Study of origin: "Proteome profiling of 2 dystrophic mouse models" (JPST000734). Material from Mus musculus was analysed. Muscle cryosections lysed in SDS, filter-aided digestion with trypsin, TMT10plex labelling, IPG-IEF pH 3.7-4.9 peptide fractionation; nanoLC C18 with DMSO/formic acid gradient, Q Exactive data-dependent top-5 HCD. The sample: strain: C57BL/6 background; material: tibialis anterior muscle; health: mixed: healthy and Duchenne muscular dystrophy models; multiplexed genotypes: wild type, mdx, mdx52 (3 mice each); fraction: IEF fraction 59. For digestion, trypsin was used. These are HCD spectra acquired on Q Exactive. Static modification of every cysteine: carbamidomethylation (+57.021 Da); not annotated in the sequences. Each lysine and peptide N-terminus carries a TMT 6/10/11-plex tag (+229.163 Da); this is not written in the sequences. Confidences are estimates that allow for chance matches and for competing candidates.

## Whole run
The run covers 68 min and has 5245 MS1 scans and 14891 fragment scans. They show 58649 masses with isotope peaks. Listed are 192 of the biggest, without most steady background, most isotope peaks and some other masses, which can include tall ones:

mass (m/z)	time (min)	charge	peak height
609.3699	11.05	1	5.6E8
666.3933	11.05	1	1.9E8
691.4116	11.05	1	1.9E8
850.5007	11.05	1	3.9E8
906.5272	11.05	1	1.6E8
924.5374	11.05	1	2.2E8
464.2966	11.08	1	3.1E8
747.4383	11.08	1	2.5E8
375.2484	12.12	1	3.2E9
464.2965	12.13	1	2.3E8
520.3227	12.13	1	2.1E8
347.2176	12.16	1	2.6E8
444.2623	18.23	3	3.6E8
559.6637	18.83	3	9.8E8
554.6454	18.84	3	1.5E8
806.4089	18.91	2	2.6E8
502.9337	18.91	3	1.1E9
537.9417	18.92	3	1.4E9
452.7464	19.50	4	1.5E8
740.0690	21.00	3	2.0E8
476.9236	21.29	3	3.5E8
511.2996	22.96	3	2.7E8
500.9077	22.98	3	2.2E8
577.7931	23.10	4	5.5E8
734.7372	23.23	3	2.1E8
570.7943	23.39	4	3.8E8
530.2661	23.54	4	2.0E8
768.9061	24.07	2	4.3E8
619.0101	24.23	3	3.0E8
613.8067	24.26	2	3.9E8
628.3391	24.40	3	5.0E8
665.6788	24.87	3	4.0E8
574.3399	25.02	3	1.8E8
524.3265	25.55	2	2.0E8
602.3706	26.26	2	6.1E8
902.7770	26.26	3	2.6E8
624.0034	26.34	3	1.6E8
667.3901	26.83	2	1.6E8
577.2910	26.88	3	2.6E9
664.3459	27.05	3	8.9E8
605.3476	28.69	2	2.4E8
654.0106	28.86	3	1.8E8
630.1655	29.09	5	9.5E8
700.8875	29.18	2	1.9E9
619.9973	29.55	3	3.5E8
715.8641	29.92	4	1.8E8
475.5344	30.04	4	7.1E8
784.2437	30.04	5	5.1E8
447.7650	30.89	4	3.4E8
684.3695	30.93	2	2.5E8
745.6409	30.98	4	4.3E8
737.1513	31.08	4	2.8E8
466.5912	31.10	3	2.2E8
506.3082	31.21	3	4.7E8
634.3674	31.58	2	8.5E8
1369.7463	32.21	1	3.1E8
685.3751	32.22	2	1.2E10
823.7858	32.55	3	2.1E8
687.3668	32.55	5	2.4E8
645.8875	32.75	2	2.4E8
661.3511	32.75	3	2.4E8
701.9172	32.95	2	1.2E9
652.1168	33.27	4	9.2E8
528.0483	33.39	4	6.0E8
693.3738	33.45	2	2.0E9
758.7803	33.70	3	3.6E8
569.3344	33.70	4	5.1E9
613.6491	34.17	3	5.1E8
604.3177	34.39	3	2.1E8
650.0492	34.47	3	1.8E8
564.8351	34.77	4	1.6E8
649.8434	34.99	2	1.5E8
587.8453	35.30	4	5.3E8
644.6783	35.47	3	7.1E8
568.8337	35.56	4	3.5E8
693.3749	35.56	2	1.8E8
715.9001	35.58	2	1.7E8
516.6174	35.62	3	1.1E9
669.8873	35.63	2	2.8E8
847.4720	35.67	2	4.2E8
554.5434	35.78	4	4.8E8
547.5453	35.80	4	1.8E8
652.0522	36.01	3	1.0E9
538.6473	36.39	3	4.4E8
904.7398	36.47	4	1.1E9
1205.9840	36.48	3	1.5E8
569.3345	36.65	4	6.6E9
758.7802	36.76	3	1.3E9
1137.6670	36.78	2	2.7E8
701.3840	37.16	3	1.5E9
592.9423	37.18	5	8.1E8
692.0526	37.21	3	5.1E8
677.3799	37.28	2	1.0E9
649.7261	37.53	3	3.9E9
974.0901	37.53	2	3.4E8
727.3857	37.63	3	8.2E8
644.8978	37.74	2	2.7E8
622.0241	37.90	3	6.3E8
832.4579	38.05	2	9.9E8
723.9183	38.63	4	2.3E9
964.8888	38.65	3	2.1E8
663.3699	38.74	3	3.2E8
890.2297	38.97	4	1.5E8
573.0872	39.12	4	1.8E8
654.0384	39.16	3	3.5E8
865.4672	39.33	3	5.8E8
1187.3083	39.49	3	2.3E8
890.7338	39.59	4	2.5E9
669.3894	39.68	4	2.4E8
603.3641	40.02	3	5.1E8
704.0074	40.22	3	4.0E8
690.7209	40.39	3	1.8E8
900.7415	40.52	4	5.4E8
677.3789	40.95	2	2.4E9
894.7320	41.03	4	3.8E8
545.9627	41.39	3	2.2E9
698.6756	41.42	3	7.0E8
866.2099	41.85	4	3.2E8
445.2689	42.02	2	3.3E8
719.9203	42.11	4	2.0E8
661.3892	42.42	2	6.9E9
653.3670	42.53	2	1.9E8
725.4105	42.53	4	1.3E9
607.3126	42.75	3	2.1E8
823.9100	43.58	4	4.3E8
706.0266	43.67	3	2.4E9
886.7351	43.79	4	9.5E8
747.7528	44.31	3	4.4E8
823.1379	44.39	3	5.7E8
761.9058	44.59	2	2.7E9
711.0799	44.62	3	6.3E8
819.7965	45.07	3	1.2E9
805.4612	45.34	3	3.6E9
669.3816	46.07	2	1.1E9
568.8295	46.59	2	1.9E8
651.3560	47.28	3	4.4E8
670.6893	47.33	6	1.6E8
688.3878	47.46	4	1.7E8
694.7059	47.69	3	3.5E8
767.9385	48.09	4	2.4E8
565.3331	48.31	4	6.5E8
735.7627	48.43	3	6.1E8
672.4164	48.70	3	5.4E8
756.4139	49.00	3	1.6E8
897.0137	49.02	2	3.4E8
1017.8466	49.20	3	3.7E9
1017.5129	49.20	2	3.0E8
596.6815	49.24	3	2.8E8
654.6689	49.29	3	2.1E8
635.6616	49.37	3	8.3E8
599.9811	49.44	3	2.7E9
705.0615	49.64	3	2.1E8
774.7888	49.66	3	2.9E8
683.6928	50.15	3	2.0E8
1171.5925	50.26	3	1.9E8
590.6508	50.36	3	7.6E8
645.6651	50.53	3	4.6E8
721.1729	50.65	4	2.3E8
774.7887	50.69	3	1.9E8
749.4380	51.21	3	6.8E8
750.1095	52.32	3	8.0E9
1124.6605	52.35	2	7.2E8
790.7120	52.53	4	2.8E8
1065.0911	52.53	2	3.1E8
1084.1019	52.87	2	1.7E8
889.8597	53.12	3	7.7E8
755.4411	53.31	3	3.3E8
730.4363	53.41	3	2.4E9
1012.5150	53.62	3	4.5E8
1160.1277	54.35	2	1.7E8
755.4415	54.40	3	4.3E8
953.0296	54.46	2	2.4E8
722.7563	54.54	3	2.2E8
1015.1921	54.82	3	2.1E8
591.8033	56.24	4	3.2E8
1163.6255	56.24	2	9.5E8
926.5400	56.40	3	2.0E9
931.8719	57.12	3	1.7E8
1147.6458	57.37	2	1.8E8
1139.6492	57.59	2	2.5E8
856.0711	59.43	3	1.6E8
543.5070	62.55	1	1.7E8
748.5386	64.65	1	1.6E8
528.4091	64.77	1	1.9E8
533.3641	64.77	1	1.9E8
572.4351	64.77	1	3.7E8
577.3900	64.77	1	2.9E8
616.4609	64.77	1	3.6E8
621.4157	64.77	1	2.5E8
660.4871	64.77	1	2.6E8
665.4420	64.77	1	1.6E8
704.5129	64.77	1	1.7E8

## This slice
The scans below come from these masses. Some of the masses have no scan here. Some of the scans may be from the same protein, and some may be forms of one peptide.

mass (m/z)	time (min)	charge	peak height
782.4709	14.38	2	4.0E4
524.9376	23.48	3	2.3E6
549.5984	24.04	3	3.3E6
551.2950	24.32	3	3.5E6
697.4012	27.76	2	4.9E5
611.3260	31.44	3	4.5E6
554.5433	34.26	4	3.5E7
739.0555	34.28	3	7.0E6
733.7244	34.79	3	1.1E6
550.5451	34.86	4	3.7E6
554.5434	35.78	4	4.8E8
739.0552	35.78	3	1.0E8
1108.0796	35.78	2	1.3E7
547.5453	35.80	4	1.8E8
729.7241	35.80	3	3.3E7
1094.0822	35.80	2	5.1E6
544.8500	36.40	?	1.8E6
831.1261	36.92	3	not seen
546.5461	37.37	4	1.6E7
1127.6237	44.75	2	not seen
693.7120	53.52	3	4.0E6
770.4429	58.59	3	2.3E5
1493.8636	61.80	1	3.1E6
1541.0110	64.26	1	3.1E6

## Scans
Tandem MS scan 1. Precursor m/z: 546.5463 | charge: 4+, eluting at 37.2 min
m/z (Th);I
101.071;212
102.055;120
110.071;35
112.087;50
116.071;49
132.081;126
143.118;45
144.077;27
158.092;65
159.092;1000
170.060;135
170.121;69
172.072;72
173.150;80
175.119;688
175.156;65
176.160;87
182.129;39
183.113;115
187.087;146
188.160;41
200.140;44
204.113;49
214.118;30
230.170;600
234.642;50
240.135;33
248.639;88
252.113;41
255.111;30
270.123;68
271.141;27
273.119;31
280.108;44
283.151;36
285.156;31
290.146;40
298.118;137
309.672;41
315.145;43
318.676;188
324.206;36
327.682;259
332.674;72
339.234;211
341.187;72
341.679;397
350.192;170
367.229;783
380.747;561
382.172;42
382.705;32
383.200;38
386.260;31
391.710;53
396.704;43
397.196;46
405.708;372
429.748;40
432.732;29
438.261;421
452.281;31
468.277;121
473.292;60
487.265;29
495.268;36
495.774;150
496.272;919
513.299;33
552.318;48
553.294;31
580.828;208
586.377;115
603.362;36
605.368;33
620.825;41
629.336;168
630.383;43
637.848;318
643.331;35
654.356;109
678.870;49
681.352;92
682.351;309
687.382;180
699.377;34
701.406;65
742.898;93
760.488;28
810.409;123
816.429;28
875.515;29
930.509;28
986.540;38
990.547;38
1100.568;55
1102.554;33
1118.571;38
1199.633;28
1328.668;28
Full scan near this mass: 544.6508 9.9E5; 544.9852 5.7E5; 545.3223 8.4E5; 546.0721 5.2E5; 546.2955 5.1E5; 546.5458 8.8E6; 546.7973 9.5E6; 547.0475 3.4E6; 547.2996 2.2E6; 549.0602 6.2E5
Identified fragments:
159.092	immonium W
496.272	b2
367.229	b1
175.119	y1
230.170	cleaved tag
380.747	y4^2+
438.261	y5^2+
341.679	b3^2+
405.708	b4^2+
637.848	y9^2+
682.351	b3
101.071	immonium Q
339.234	a1
580.828	y8^2+
687.382	y10^2+
629.336	y9-NH3^2+
495.774	y6^2+
810.409	b4
468.277	a2
102.055	immonium E
586.377	int(DIK)
654.356	a3
742.898	y11-NH3^2+
248.639	b2^2+
172.072	int(NG)
332.674	b3-H2O^2+
701.406	int(DDIK)
158.092	y1-NH3
473.292	int(KD)
112.087	immonium R-NH3
678.870	y10-NH3^2+
552.318	y7^2+
397.196	b4-NH3^2+
396.704	b4-H2O^2+
630.383	y3-NH3
315.145	int(WQ)
290.146	y2
429.748	y5-NH3^2+
990.547	y6
324.206	y3^2+
110.071	immonium H
273.119	y2-NH3
285.156	int(NGL)
214.118	int(VN)
875.515	y5
487.265	y6-NH3^2+
760.488	y4
271.141	int(VNG)
144.077	int(NG-CO)
Shortlist: {"HEWQVNGLDDIKDR": "99%"}
Protein: Cofilin-2 (Cfl2, P45591)

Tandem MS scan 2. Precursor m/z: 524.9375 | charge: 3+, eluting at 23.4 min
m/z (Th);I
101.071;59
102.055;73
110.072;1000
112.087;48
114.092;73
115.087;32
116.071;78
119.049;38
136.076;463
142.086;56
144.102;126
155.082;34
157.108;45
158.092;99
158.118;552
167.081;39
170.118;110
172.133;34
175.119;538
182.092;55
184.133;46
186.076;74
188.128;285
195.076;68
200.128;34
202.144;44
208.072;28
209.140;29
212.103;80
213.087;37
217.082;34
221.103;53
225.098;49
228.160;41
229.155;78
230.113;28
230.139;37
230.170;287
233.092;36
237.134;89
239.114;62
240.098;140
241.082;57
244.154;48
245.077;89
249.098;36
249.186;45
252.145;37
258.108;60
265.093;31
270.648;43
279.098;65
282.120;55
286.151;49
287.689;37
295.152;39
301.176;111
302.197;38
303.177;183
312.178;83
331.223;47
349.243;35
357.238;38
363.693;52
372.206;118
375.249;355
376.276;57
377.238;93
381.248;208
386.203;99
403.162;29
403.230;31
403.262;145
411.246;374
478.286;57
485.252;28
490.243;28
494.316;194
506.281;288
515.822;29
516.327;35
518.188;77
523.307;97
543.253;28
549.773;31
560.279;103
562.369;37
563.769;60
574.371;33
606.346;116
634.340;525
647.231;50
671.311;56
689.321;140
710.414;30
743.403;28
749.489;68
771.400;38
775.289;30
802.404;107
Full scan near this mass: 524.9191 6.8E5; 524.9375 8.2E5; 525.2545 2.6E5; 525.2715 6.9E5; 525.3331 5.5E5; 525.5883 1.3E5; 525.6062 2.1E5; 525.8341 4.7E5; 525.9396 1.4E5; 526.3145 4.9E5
Identified fragments:
110.072	immonium H
175.119	y1
634.340	b3
506.281	b2
230.170	cleaved tag
303.177	y2
689.321	y5
606.346	a3
802.404	y6
560.279	y4
386.203	b4^2+
158.092	y1-NH3
377.238	b1
102.055	immonium E
101.071	immonium Q
478.286	a2
671.311	y5-H2O
286.151	y2-NH3
112.087	immonium R-NH3
157.108	y1-H2O
771.400	b4
349.243	a1
743.403	a4
543.253	y4-NH3
Shortlist: {"FEQHLEQEQR": "99%"}
Protein: Centrosomal protein of 131 kDa (Cep131, Q62036)

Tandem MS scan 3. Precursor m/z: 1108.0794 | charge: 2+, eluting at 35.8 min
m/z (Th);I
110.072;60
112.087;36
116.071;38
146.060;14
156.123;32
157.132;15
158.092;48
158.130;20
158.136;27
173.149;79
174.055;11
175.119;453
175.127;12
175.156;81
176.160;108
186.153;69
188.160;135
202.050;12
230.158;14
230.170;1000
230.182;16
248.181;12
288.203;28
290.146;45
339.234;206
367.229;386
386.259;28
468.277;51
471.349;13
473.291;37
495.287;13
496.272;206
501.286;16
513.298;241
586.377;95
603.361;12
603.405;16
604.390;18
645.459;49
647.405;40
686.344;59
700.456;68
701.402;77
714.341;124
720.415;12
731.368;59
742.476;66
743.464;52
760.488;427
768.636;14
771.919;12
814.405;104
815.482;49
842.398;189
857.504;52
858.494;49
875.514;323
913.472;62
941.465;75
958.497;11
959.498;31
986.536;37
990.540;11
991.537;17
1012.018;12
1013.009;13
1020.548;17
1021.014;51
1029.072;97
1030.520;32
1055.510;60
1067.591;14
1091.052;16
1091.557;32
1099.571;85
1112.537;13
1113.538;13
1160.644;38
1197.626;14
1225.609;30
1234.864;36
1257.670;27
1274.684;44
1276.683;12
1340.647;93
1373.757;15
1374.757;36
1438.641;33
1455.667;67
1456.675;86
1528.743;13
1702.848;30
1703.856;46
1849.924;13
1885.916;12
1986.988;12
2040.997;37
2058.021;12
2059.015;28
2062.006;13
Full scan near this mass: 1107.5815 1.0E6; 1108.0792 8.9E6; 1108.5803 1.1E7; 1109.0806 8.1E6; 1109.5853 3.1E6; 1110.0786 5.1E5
Relative to scan 1, the neutral mass is about 31.99 Da heavier. The peaks in common include scan 1's b1, b2, y1, y2, y4, y5 and y6. Moved by the same mass: that scan's b3 to 714.341, b4 to 842.398.
Identified fragments:
230.170	cleaved tag
175.119	y1
760.488	y4
367.229	b1
875.514	y5
496.272	b2
339.234	a1
842.398	b4
714.341	b3
814.405	a4
586.377	int(DIK)
1340.647	b9
1456.675	b10 13C
1099.571	precursor-NH3^2+
701.402	int(DDIK)
941.465	b5
1455.667	b10
742.476	y4-H2O
913.472	a5
1055.510	b6
110.072	immonium H
686.344	a3
743.464	y4-NH3
857.504	y5-H2O
1021.014	b13^2+
468.277	a2
858.494	y5-NH3
158.092	y1-NH3
1703.856	y12-NH3 13C
290.146	y2
1274.684	y9
647.405	y3
1160.644	y8
473.291	int(KD)
112.087	immonium R-NH3
1438.641	b10-NH3
1225.609	b8
1702.848	y12-NH3
1257.670	y9-NH3
1373.757	y10
1197.626	a8
1113.538	b7 13C
1112.537	b7
471.349	int(IK)
1012.018	b13-H2O^2+
990.540	y6
Shortlist: {"HEW(diox)QVNGLDDIKDR": "90%"}
Protein: Cofilin-2 (Cfl2, P45591)

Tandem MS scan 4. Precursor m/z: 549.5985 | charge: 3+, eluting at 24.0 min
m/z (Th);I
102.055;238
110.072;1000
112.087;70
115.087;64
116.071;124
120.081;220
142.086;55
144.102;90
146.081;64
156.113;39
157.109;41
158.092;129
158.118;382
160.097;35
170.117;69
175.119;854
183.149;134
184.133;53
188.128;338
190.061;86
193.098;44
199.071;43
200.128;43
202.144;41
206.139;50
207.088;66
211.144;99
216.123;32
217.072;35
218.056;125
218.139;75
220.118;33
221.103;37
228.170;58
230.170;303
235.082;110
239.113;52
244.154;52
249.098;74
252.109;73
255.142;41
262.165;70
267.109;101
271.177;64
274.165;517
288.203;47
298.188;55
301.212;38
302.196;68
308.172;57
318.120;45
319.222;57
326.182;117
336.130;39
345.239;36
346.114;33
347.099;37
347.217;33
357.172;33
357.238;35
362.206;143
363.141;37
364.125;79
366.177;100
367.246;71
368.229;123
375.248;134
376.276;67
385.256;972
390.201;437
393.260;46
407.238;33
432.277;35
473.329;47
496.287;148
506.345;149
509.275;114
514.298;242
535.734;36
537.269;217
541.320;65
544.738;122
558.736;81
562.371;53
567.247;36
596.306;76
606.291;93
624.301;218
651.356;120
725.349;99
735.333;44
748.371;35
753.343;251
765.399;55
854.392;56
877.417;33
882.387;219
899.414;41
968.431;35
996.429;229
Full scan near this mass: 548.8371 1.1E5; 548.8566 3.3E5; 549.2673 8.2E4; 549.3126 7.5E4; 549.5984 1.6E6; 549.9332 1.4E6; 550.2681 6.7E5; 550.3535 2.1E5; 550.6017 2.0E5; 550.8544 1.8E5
Identified fragments:
110.072	immonium H
385.256	y3
175.119	y1
390.201	b1
230.170	cleaved tag
753.343	b4
514.298	y4
102.055	immonium E
996.429	b6
120.081	immonium F
882.387	b5
624.301	b3
537.269	b2
496.287	y4-H2O
362.206	a1
183.149	int(PL-CO)
158.092	y1-NH3
368.229	y3-NH3
651.356	y5
326.182	y5^2+
509.275	a2
267.109	int(HE)
211.144	int(PL)
725.349	a4
606.291	b3-H2O
558.736	b7-NH3^2+
596.306	a3
249.098	int(HE-H2O)
252.109	int(NH)
367.246	y3-H2O
112.087	immonium R-NH3
271.177	y2-NH3
854.392	a5
765.399	y6
239.113	int(HE-CO)
288.203	y2
735.333	b4-H2O
157.109	y1-H2O
567.247	b7^2+
748.371	y6-NH3
968.431	a6
877.417	y7-NH3
Shortlist: {"CFSEENHEPLR": "99%"}
Protein: Vacuolar protein sorting-associated protein 35 (Vps35, Q9EQH3)

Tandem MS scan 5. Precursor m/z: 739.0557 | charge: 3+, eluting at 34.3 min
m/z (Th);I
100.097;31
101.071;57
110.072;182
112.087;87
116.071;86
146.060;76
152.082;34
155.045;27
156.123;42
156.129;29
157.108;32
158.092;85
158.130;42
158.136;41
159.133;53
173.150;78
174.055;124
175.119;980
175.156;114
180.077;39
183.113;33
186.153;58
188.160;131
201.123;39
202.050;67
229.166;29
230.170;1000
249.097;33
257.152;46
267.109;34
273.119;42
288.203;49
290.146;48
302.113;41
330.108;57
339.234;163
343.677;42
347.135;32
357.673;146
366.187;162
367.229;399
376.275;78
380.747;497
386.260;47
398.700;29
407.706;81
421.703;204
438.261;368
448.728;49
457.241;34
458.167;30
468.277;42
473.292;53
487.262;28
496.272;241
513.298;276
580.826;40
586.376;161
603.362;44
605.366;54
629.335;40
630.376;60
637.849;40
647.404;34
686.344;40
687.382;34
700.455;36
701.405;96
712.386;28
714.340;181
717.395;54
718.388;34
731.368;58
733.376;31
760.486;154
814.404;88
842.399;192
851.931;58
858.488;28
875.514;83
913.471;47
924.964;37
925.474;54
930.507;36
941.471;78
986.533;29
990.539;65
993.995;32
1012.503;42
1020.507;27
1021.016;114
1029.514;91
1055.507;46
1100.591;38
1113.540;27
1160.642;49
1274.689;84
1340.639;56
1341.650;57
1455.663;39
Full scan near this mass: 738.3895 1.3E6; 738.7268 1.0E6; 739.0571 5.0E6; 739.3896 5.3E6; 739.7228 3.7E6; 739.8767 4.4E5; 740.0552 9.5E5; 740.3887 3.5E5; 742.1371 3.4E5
Same neutral mass as scan 3, in a different charge state, but 2 min earlier. Recurring here: scan 3's y1, y2, y3, y4, y5, y6, y8 and y9.
Identified fragments:
230.170	cleaved tag
175.119	y1
380.747	y4^2+
367.229	b1
438.261	y5^2+
496.272	b2
421.703	b4^2+
842.399	b4
110.072	immonium H
714.340	b3
339.234	a1
586.376	int(DIK)
760.486	y4
357.673	b3^2+
1021.016	b13^2+
701.405	int(DDIK)
814.404	a4
112.087	immonium R-NH3
158.092	y1-NH3
1274.689	y9
875.514	y5
941.471	b5
990.539	y6
630.376	y3-NH3
851.931	y12-NH3^2+
1341.650	b9 13C
101.071	immonium Q
1340.639	b9
925.474	y13^2+ 13C
473.292	int(KD)
1160.642	y8
290.146	y2
913.471	a5
1055.507	b6
468.277	a2
273.119	y2-NH3
1012.503	b13-NH3^2+
580.826	y8^2+
637.849	y9^2+
629.335	y9-NH3^2+
686.344	a3
1455.663	b10
924.964	y13^2+
647.404	y3
687.382	y10^2+
157.108	y1-H2O
347.135	int(W(diox)Q)
733.376	precursor-NH3^3+
858.488	y5-NH3
487.262	y6-NH3^2+
Shortlist: {"HEW(diox)QVNGLDDIKDR": "90%"}
Protein: Cofilin-2 (Cfl2, P45591)

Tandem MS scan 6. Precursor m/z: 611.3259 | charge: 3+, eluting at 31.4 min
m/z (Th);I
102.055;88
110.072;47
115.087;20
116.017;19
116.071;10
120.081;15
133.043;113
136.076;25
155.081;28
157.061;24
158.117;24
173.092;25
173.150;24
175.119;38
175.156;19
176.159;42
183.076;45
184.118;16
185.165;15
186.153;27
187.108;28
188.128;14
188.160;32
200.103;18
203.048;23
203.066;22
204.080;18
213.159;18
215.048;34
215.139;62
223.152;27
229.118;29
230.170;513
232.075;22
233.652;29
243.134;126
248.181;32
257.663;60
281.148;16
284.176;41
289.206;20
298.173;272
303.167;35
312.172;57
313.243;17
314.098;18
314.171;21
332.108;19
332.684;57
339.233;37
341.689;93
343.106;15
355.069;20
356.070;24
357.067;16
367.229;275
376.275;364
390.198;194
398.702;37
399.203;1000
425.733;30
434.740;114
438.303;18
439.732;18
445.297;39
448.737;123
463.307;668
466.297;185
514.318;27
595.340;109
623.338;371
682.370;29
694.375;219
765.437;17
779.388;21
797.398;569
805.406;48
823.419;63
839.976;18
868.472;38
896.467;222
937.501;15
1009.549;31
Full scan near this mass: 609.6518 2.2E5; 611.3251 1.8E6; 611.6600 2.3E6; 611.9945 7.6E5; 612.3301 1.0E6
Identified fragments:
399.203	b5^2+
463.307	y2
797.398	b5
230.170	cleaved tag
623.338	y3
376.275	y1
367.229	b1
298.173	b3^2+
896.467	b6
694.375	y4
390.198	b5-H2O^2+
466.297	b2
243.134	int(LE)
448.737	b6^2+
133.043	immonium C(cam)
595.340	b3
341.689	b4^2+
102.055	immonium E
823.419	y5
215.139	int(LE-CO)
332.684	b4-H2O^2+
312.172	y3^2+
805.406	y5-H2O
110.072	immonium H
445.297	y2-H2O
868.472	a6
339.233	a1
303.167	y3-H2O^2+
1009.549	b7
233.652	b2^2+
229.118	int(VE)
682.370	b4
223.152	y2-H2O^2+
232.075	int(AC)
203.066	int(SD)
779.388	b5-H2O
314.171	int(LEA)
332.108	int(ESD)
213.159	int(VL)
204.080	int(AC-CO)
438.303	a2
439.732	b6-H2O^2+
314.098	int(ESD-H2O)
184.118	b1^2+
185.165	int(VL-CO)
Shortlist: {"HVESDVLEACSK": "99%"}
Protein: Cohesin subunit SA-1 (Stag1, Q9D3E6)

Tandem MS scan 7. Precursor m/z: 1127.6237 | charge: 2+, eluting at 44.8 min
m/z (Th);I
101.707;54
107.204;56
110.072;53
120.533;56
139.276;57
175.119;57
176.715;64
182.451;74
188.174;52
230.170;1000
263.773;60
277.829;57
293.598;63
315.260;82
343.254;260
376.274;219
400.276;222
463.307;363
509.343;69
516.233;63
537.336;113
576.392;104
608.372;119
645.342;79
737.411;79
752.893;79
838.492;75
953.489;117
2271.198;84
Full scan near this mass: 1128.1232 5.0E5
Identified fragments:
230.170	cleaved tag
463.307	y2
343.254	b1
400.276	b2
376.274	y1
608.372	b4
953.489	b7
537.336	b3
576.392	y3
315.260	a1
737.411	b5
509.343	a3
110.072	immonium H
Shortlist: {"LGHAETDEQLQNIISK": "99%"}
Protein: Proteasome adapter and scaffold protein ECM29 (Ecpas, Q6PDI5)

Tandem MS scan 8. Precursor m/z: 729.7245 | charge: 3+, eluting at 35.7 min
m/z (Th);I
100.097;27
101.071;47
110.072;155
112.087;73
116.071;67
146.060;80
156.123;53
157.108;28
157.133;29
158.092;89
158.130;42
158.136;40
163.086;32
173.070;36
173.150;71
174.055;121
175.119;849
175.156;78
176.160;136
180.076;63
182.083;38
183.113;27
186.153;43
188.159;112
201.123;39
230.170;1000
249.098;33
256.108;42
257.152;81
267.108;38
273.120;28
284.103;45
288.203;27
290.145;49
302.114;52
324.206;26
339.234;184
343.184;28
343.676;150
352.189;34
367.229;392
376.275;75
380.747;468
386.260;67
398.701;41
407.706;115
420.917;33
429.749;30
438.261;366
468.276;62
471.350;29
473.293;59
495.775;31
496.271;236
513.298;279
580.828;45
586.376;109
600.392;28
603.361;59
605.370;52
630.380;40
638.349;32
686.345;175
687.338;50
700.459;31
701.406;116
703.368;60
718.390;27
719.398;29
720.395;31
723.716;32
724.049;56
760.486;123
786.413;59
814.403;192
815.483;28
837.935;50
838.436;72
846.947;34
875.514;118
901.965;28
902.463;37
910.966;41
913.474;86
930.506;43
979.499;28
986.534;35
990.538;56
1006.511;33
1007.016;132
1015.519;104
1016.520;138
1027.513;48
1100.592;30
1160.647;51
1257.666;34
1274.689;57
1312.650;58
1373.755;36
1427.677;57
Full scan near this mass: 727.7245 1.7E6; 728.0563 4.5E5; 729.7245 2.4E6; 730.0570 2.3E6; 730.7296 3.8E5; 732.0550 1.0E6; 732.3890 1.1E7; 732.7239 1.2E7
Relative to scan 1, the neutral mass is about 4.00 Da heavier. Shared peaks include scan 1's y3^2+, y4, y4^2+, y5, y5^2+, y6, y6^2+ and y8^2+. Shifted by that mass, divided by the ion's charge: that scan's b3 to 686.345, b3^2+ to 343.676, b4 to 814.403, b4^2+ to 407.706.
Identified fragments:
230.170	cleaved tag
175.119	y1
380.747	y4^2+
367.229	b1
438.261	y5^2+
496.271	b2
814.403	b4
339.234	a1
686.345	b3
110.072	immonium H
343.676	b3^2+
1007.016	b13^2+
760.486	y4
875.514	y5
701.406	int(DDIK)
407.706	b4^2+
586.376	int(DIK)
158.092	y1-NH3
913.474	b5
112.087	immonium R-NH3
838.436	y12-NH3^2+ 13C
468.276	a2
473.293	int(KD)
786.413	a4
1312.650	b9
1274.689	y9
1427.677	b10
724.049	precursor-NH3^3+
990.538	y6
1160.647	y8
837.935	y12-NH3^2+
290.145	y2
1027.513	b6
101.071	immonium Q
580.828	y8^2+
398.701	b4-H2O^2+
910.966	y13^2+
630.380	y3-NH3
902.463	y13-NH3^2+
1373.755	y10
1257.666	y9-NH3
723.716	precursor-H2O^3+
495.775	y6^2+
429.749	y5-NH3^2+
471.350	int(IK)
157.108	y1-H2O
901.965	y13-H2O^2+
273.120	y2-NH3
324.206	y3^2+
Shortlist: {"HEW(kyn)QVNGLDDIKDR": "90%"}
Protein: Cofilin-2 (Cfl2, P45591)

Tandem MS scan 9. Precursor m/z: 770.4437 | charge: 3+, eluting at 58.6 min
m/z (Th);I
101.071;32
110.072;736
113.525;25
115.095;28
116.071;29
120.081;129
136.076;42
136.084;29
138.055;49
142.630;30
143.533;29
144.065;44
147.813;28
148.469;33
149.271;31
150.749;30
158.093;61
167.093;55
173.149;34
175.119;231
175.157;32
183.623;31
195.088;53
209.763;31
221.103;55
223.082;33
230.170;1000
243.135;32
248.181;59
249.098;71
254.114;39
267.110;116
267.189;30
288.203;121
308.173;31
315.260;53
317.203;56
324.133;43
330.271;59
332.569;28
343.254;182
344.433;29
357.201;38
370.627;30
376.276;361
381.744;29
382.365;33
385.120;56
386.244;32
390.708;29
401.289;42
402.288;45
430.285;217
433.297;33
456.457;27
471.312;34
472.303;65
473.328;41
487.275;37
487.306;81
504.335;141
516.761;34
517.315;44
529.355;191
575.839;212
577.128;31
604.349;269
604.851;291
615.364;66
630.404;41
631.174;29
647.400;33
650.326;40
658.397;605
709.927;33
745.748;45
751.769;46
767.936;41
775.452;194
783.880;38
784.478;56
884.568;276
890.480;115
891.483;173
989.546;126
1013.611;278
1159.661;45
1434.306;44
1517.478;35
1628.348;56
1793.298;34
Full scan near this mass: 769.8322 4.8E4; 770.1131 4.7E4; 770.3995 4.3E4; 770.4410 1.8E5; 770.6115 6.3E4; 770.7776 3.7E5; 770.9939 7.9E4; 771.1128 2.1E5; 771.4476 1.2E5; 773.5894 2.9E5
Identified fragments:
230.170	cleaved tag
110.072	immonium H
658.397	b4
376.276	y1
604.851	b9^2+ 13C
1013.611	b7
884.568	b6
604.349	b9^2+
430.285	b2
575.839	b8^2+
775.452	y4
529.355	b3
504.335	y2
989.546	y6
267.110	int(EH)
890.480	y5
487.306	y2-NH3
249.098	int(EH-H2O)
615.364	y3-NH3
317.203	b1
167.093	int(HG-CO)
195.088	int(HG)
1159.661	y8
402.288	a2
324.133	int(EHG)
630.404	a4
767.936	b12^2+
243.135	int(EI)
101.071	immonium Q
308.173	int(HGL)
Shortlist: {"SLVEIIEHGLVDE(me)QQK": "90%"}
Protein: Splicing factor 3B subunit 1 (Sf3b1, Q99NB9)

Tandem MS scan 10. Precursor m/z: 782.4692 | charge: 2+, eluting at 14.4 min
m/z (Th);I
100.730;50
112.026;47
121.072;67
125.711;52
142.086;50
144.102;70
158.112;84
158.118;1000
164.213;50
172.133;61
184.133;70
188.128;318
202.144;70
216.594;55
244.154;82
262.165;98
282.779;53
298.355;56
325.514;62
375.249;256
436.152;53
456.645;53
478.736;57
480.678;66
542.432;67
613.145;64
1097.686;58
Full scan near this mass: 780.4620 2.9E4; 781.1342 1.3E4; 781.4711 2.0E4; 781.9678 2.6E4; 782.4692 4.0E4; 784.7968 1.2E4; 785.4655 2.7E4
Identified fragments: no assignments
Shortlist: unassigned

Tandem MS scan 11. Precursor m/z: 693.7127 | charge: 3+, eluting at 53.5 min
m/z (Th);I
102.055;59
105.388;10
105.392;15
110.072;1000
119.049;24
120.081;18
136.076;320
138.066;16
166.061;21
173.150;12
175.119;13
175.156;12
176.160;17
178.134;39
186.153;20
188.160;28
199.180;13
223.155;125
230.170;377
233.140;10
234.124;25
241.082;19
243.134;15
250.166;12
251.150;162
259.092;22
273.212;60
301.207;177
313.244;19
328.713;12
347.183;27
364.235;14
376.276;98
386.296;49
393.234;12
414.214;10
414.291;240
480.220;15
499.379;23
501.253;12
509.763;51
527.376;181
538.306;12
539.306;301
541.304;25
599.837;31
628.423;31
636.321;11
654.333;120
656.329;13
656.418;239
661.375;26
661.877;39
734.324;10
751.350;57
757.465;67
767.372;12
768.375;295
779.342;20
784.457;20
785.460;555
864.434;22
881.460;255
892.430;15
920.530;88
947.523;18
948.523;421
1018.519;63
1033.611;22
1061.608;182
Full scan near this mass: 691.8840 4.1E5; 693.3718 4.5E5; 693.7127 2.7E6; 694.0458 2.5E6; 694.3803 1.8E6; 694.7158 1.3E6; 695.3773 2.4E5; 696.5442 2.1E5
Identified fragments:
110.072	immonium H
785.460	b5
948.523	b6
230.170	cleaved tag
136.076	immonium Y
539.306	y2
768.375	y4
881.460	y5
414.291	b2
656.418	b4
1061.608	b7
527.376	b3
301.207	b1
251.150	int(LH)
223.155	int(LH-CO)
654.333	y3
376.276	y1
920.530	a6
757.465	a5
1018.519	y6
273.212	a1
102.055	immonium E
751.350	y4-NH3
509.763	y6^2+
386.296	a2
599.837	b8^2+
628.423	a4
499.379	a3
259.092	int(EE)
1033.611	a7
864.434	y5-NH3
241.082	int(EE-H2O)
243.134	int(IE)
480.220	int(HLND)
364.235	int(LHL)
501.253	y6-NH3^2+
636.321	y3-H2O
414.214	int(YLH)
Shortlist: {"AIIEEYLHLNDM(diox)K": "90%"}
Protein: Eukaryotic translation initiation factor 4 gamma 1 (Eif4g1, Q6NZJ6)

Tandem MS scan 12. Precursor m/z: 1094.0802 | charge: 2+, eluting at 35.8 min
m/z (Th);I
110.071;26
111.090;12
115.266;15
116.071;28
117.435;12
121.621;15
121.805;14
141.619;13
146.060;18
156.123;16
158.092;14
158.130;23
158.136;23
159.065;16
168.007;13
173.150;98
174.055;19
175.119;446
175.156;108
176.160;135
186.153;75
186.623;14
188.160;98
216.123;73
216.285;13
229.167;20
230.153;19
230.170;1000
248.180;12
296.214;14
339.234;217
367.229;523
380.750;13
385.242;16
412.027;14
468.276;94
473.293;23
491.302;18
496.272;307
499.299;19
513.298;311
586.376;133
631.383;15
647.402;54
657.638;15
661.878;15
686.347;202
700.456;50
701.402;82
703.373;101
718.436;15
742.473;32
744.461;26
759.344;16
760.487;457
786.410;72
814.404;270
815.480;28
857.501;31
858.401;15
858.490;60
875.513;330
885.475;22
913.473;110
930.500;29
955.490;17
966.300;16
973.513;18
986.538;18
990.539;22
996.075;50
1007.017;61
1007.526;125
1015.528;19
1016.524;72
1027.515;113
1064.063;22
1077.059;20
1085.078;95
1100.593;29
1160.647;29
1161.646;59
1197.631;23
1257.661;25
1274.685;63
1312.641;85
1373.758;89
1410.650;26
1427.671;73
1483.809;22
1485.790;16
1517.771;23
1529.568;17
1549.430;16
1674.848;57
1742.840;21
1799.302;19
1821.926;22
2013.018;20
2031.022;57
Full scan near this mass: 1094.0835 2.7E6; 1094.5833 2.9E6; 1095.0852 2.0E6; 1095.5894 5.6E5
The same neutral mass as scan 8, at another charge and at about the same time. Recurring here: that scan's b13^2+, y1, y4, y5, y6, y8, y9 and y10.
Identified fragments:
230.170	cleaved tag
367.229	b1
760.487	y4
175.119	y1
875.513	y5
496.272	b2
814.404	b4
339.234	a1
686.347	b3
586.376	int(DIK)
1007.526	b13^2+ 13C
1027.515	b6
913.473	b5
1085.078	precursor-H2O^2+
468.276	a2
1373.758	y10
1312.641	b9
701.402	int(DDIK)
1427.671	b10
786.410	a4
1274.685	y9
1007.017	b13^2+
858.490	y5-NH3
647.402	y3
742.473	y4-H2O
857.501	y5-H2O
1160.647	y8
1410.650	b10-NH3
110.071	immonium H
1257.661	y9-NH3
473.293	int(KD)
1197.631	b8
990.539	y6
1483.809	y11-H2O
885.475	a5
973.513	y6-NH3
158.092	y1-NH3
Shortlist: {"HEW(kyn)QVNGLDDIKDR": "90%"}
Protein: Cofilin-2 (Cfl2, P45591)

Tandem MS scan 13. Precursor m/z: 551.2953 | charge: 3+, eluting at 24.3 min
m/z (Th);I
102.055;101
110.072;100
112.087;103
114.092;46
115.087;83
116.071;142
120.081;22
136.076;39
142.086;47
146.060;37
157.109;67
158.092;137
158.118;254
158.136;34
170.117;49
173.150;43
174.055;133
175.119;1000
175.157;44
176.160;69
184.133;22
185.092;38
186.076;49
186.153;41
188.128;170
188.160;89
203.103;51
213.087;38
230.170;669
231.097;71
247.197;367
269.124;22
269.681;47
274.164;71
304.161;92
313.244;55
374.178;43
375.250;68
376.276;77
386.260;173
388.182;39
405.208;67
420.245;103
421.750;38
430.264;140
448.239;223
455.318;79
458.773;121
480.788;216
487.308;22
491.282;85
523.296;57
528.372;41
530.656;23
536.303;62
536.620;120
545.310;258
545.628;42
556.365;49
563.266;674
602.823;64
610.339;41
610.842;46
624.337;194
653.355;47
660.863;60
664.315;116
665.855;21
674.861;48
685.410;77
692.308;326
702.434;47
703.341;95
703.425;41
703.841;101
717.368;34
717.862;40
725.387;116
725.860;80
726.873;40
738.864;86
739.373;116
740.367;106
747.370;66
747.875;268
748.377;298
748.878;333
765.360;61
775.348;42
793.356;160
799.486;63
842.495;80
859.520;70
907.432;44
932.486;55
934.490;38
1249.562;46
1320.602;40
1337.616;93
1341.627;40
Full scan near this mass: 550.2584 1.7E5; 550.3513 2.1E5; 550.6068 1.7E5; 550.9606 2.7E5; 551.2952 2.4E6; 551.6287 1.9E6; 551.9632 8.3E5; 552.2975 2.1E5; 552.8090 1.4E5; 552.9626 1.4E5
Identified fragments:
175.119	y1
563.266	b2
230.170	cleaved tag
692.308	b3
545.310	y7^2+
448.239	b1
480.788	y6^2+
624.337	b6^2+
793.356	b4
430.264	y5^2+
158.092	y1-NH3
664.315	a3
112.087	immonium R-NH3
420.245	a1
102.055	immonium E
304.161	y2
842.495	y5-NH3
685.410	int(ETPK)
859.520	y5
405.208	y3
157.109	y1-H2O
602.823	y8^2+
536.303	y7-H2O^2+
765.360	a4
556.365	int(TPK)
674.861	b7^2+
775.348	b4-H2O
388.182	y3-NH3
421.750	y5-NH3^2+
665.855	b7-H2O^2+
Shortlist: {"W(diox)DETPKTER": "90%"}
Protein: Splicing factor 3B subunit 1 (Sf3b1, Q99NB9)

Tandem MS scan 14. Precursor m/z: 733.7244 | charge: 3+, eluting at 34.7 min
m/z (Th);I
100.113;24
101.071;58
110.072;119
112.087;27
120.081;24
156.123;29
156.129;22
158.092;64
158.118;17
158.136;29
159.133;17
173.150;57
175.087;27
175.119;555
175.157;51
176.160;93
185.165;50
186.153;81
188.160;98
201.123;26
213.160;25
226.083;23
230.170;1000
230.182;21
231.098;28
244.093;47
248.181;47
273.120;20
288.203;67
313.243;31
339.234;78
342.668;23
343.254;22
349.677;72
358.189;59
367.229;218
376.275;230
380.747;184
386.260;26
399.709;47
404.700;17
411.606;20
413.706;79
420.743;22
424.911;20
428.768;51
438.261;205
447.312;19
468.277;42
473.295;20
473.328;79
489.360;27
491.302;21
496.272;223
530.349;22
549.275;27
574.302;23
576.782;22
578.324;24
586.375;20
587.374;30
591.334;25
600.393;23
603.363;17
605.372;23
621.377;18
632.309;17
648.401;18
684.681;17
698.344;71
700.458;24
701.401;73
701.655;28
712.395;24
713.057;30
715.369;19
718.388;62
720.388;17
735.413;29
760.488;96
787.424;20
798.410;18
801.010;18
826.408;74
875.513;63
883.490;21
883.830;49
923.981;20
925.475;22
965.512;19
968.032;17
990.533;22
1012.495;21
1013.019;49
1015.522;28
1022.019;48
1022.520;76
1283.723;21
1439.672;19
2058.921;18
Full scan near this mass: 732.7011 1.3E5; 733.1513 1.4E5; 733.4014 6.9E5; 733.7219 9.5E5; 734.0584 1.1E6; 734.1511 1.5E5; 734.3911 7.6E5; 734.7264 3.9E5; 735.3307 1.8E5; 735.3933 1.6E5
Relative to scan 1, this peptide measures about 16.00 Da heavier. Shared peaks include scan 1's b1, b2, y1, y4, y4^2+, y5, y5^2+ and y6. Shifted by that mass, divided by the ion's charge: that scan's b3 to 698.344, b3^2+ to 349.677, b4 to 826.408, b4^2+ to 413.706.
Identified fragments:
230.170	cleaved tag
175.119	y1
496.272	b2
367.229	b1
438.261	y5^2+
380.747	y4^2+
110.072	immonium H
760.488	y4
413.706	b4^2+
339.234	a1
826.408	b4
701.401	int(DDIK)
349.677	b3^2+
698.344	b3
158.092	y1-NH3
875.513	y5
101.071	immonium Q
1013.019	b13^2+
468.277	a2
112.087	immonium R-NH3
990.533	y6
925.475	b5
273.120	y2-NH3
586.375	int(DIK)
1439.672	b10
798.410	a4
404.700	b4-H2O^2+
Shortlist: {"HEW(ox)QVNGLDDIKDR": "90%"}
Protein: Cofilin-2 (Cfl2, P45591)

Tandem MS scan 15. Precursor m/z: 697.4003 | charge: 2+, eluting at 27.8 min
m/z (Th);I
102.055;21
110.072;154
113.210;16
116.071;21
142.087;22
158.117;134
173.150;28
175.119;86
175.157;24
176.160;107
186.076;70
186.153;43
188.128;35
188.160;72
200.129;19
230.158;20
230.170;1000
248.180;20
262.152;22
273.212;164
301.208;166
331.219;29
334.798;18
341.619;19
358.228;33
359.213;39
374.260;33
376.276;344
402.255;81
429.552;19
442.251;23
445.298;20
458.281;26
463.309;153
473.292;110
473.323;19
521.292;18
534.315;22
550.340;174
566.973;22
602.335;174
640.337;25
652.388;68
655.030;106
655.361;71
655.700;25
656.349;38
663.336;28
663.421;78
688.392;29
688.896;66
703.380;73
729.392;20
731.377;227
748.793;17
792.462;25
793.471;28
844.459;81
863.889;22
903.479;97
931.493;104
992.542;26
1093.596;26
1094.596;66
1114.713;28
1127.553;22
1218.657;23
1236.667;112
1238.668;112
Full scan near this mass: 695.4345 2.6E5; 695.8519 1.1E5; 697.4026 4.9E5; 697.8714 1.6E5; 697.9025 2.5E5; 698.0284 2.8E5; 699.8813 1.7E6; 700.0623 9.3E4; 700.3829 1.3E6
Identified fragments:
230.170	cleaved tag
376.276	y1
731.377	b5
550.340	y3
602.335	b4
301.208	b1
273.212	a1
463.309	y2
473.292	b3
931.493	b7
402.255	b2
844.459	b6
663.421	y4
703.380	a5
374.260	a2
688.392	precursor-H2O^2+
992.542	y7
1093.596	y8
792.462	y5
102.055	immonium E
445.298	a3
Shortlist: {"ATAEEISSK": "99%"}
Protein: 2,4-dienoyl-CoA reductase [(3E)-enoyl-CoA-producing], mitochondrial (Decr1, Q9CQ62)

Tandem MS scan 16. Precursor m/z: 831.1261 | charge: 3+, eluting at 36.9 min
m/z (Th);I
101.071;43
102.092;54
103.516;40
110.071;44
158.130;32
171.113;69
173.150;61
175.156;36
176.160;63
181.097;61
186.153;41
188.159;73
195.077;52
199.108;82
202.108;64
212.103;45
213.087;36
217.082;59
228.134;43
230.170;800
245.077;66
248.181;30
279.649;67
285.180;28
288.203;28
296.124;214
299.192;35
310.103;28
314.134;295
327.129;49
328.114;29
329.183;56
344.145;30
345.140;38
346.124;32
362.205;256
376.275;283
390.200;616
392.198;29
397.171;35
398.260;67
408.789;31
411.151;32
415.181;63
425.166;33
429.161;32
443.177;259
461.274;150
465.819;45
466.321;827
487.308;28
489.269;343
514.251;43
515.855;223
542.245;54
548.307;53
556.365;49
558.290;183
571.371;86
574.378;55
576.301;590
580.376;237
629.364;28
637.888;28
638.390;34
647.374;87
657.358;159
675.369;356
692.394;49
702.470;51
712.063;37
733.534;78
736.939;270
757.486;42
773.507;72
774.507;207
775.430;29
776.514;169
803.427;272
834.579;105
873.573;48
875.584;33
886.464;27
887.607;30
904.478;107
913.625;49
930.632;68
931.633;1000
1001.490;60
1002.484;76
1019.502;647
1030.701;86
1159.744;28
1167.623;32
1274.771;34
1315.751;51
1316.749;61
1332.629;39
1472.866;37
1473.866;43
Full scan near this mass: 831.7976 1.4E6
Identified fragments:
931.633	y4
466.321	y4^2+
230.170	cleaved tag
1019.502	b7
390.200	b1
576.301	b3
675.369	b4
489.269	b2
314.134	int(TDP)
376.275	y1
803.427	b5
736.939	y9^2+
443.177	int(PTDE)
362.205	a1
580.376	y6^2+
515.855	y5^2+
296.124	int(TDP-H2O)
558.290	b3-H2O
657.358	b4-H2O
461.274	a2
904.478	b6
834.579	y3
647.374	a4
571.371	y6-H2O^2+
1030.701	y5
199.108	int(PT)
733.534	y2
1002.484	b7-NH3
171.113	int(PT-CO)
245.077	int(DE)
415.181	int(TDPT)
181.097	int(PT-H2O)
1001.490	b7-H2O
217.082	int(TD)
329.183	int(VQT)
542.245	int(PTDEV)
548.307	a3
556.365	int(PTK)
327.129	int(QTD-H2O)
913.625	y4-H2O
228.134	int(VQ)
101.071	immonium Q
1473.866	y9 13C
1332.629	b10
345.140	int(QTD)
1472.866	y9
213.087	int(DP)
638.390	y7^2+ 13C
1274.771	y7
346.124	int(TDE)
429.161	int(DPTD)
408.789	y3-H2O^2+
344.145	int(DEV)
328.114	int(TDE-H2O)
775.430	a5
637.888	y7^2+
1159.744	y6
886.464	b6-H2O
Shortlist: {"CVSVQTDPTDEVPTKK": "99%"}
Protein: Protein SON (Son, Q9QX47)

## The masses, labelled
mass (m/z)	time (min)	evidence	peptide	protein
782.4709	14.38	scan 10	unknown	-
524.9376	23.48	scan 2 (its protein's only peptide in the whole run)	FEQHLEQEQR	Cep131 (rests on one peptide)
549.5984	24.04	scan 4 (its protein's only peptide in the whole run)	CFSEENHEPLR	Vps35 (rests on one peptide)
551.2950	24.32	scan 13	W(diox)DETPKTER	Sf3b1
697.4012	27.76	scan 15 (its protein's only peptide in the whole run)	ATAEEISSK	Decr1 (rests on one peptide)
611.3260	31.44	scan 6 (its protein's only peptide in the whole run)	HVESDVLEACSK	Stag1 (rests on one peptide)
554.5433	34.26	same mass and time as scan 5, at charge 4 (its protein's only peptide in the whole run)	HEW(diox)QVNGLDDIKDR	Cfl2 (rests on one peptide)
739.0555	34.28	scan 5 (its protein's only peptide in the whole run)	HEW(diox)QVNGLDDIKDR	Cfl2 (rests on one peptide)
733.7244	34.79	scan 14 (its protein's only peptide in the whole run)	HEW(ox)QVNGLDDIKDR	Cfl2 (rests on one peptide)
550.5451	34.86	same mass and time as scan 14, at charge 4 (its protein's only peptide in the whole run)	HEW(ox)QVNGLDDIKDR	Cfl2 (rests on one peptide)
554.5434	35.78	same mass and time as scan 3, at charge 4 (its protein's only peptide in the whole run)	HEW(diox)QVNGLDDIKDR	Cfl2 (rests on one peptide)
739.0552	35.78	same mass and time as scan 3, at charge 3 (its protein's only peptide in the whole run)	HEW(diox)QVNGLDDIKDR	Cfl2 (rests on one peptide)
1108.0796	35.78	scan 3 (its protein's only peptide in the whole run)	HEW(diox)QVNGLDDIKDR	Cfl2 (rests on one peptide)
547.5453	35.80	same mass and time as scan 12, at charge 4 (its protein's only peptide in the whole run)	HEW(kyn)QVNGLDDIKDR	Cfl2 (rests on one peptide)
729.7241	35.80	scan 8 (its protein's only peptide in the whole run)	HEW(kyn)QVNGLDDIKDR	Cfl2 (rests on one peptide)
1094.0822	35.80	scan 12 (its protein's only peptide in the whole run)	HEW(kyn)QVNGLDDIKDR	Cfl2 (rests on one peptide)
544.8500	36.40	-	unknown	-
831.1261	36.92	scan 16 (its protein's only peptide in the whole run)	CVSVQTDPTDEVPTKK	Son (rests on one peptide)
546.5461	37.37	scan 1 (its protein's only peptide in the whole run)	HEWQVNGLDDIKDR	Cfl2 (rests on one peptide)
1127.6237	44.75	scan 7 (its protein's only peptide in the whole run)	LGHAETDEQLQNIISK	Ecpas (rests on one peptide)
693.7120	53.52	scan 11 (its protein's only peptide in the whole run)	AIIEEYLHLNDM(diox)K	Eif4g1 (rests on one peptide)
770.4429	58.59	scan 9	SLVEIIEHGLVDE(me)QQK	Sf3b1
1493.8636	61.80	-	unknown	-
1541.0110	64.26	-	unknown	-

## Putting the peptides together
- Scans 9 and 13: 2 peptides of Splicing factor 3B subunit 1 (Sf3b1, Q99NB9). These scans cover residues 293-301 and 685-700 of its 1304 residues.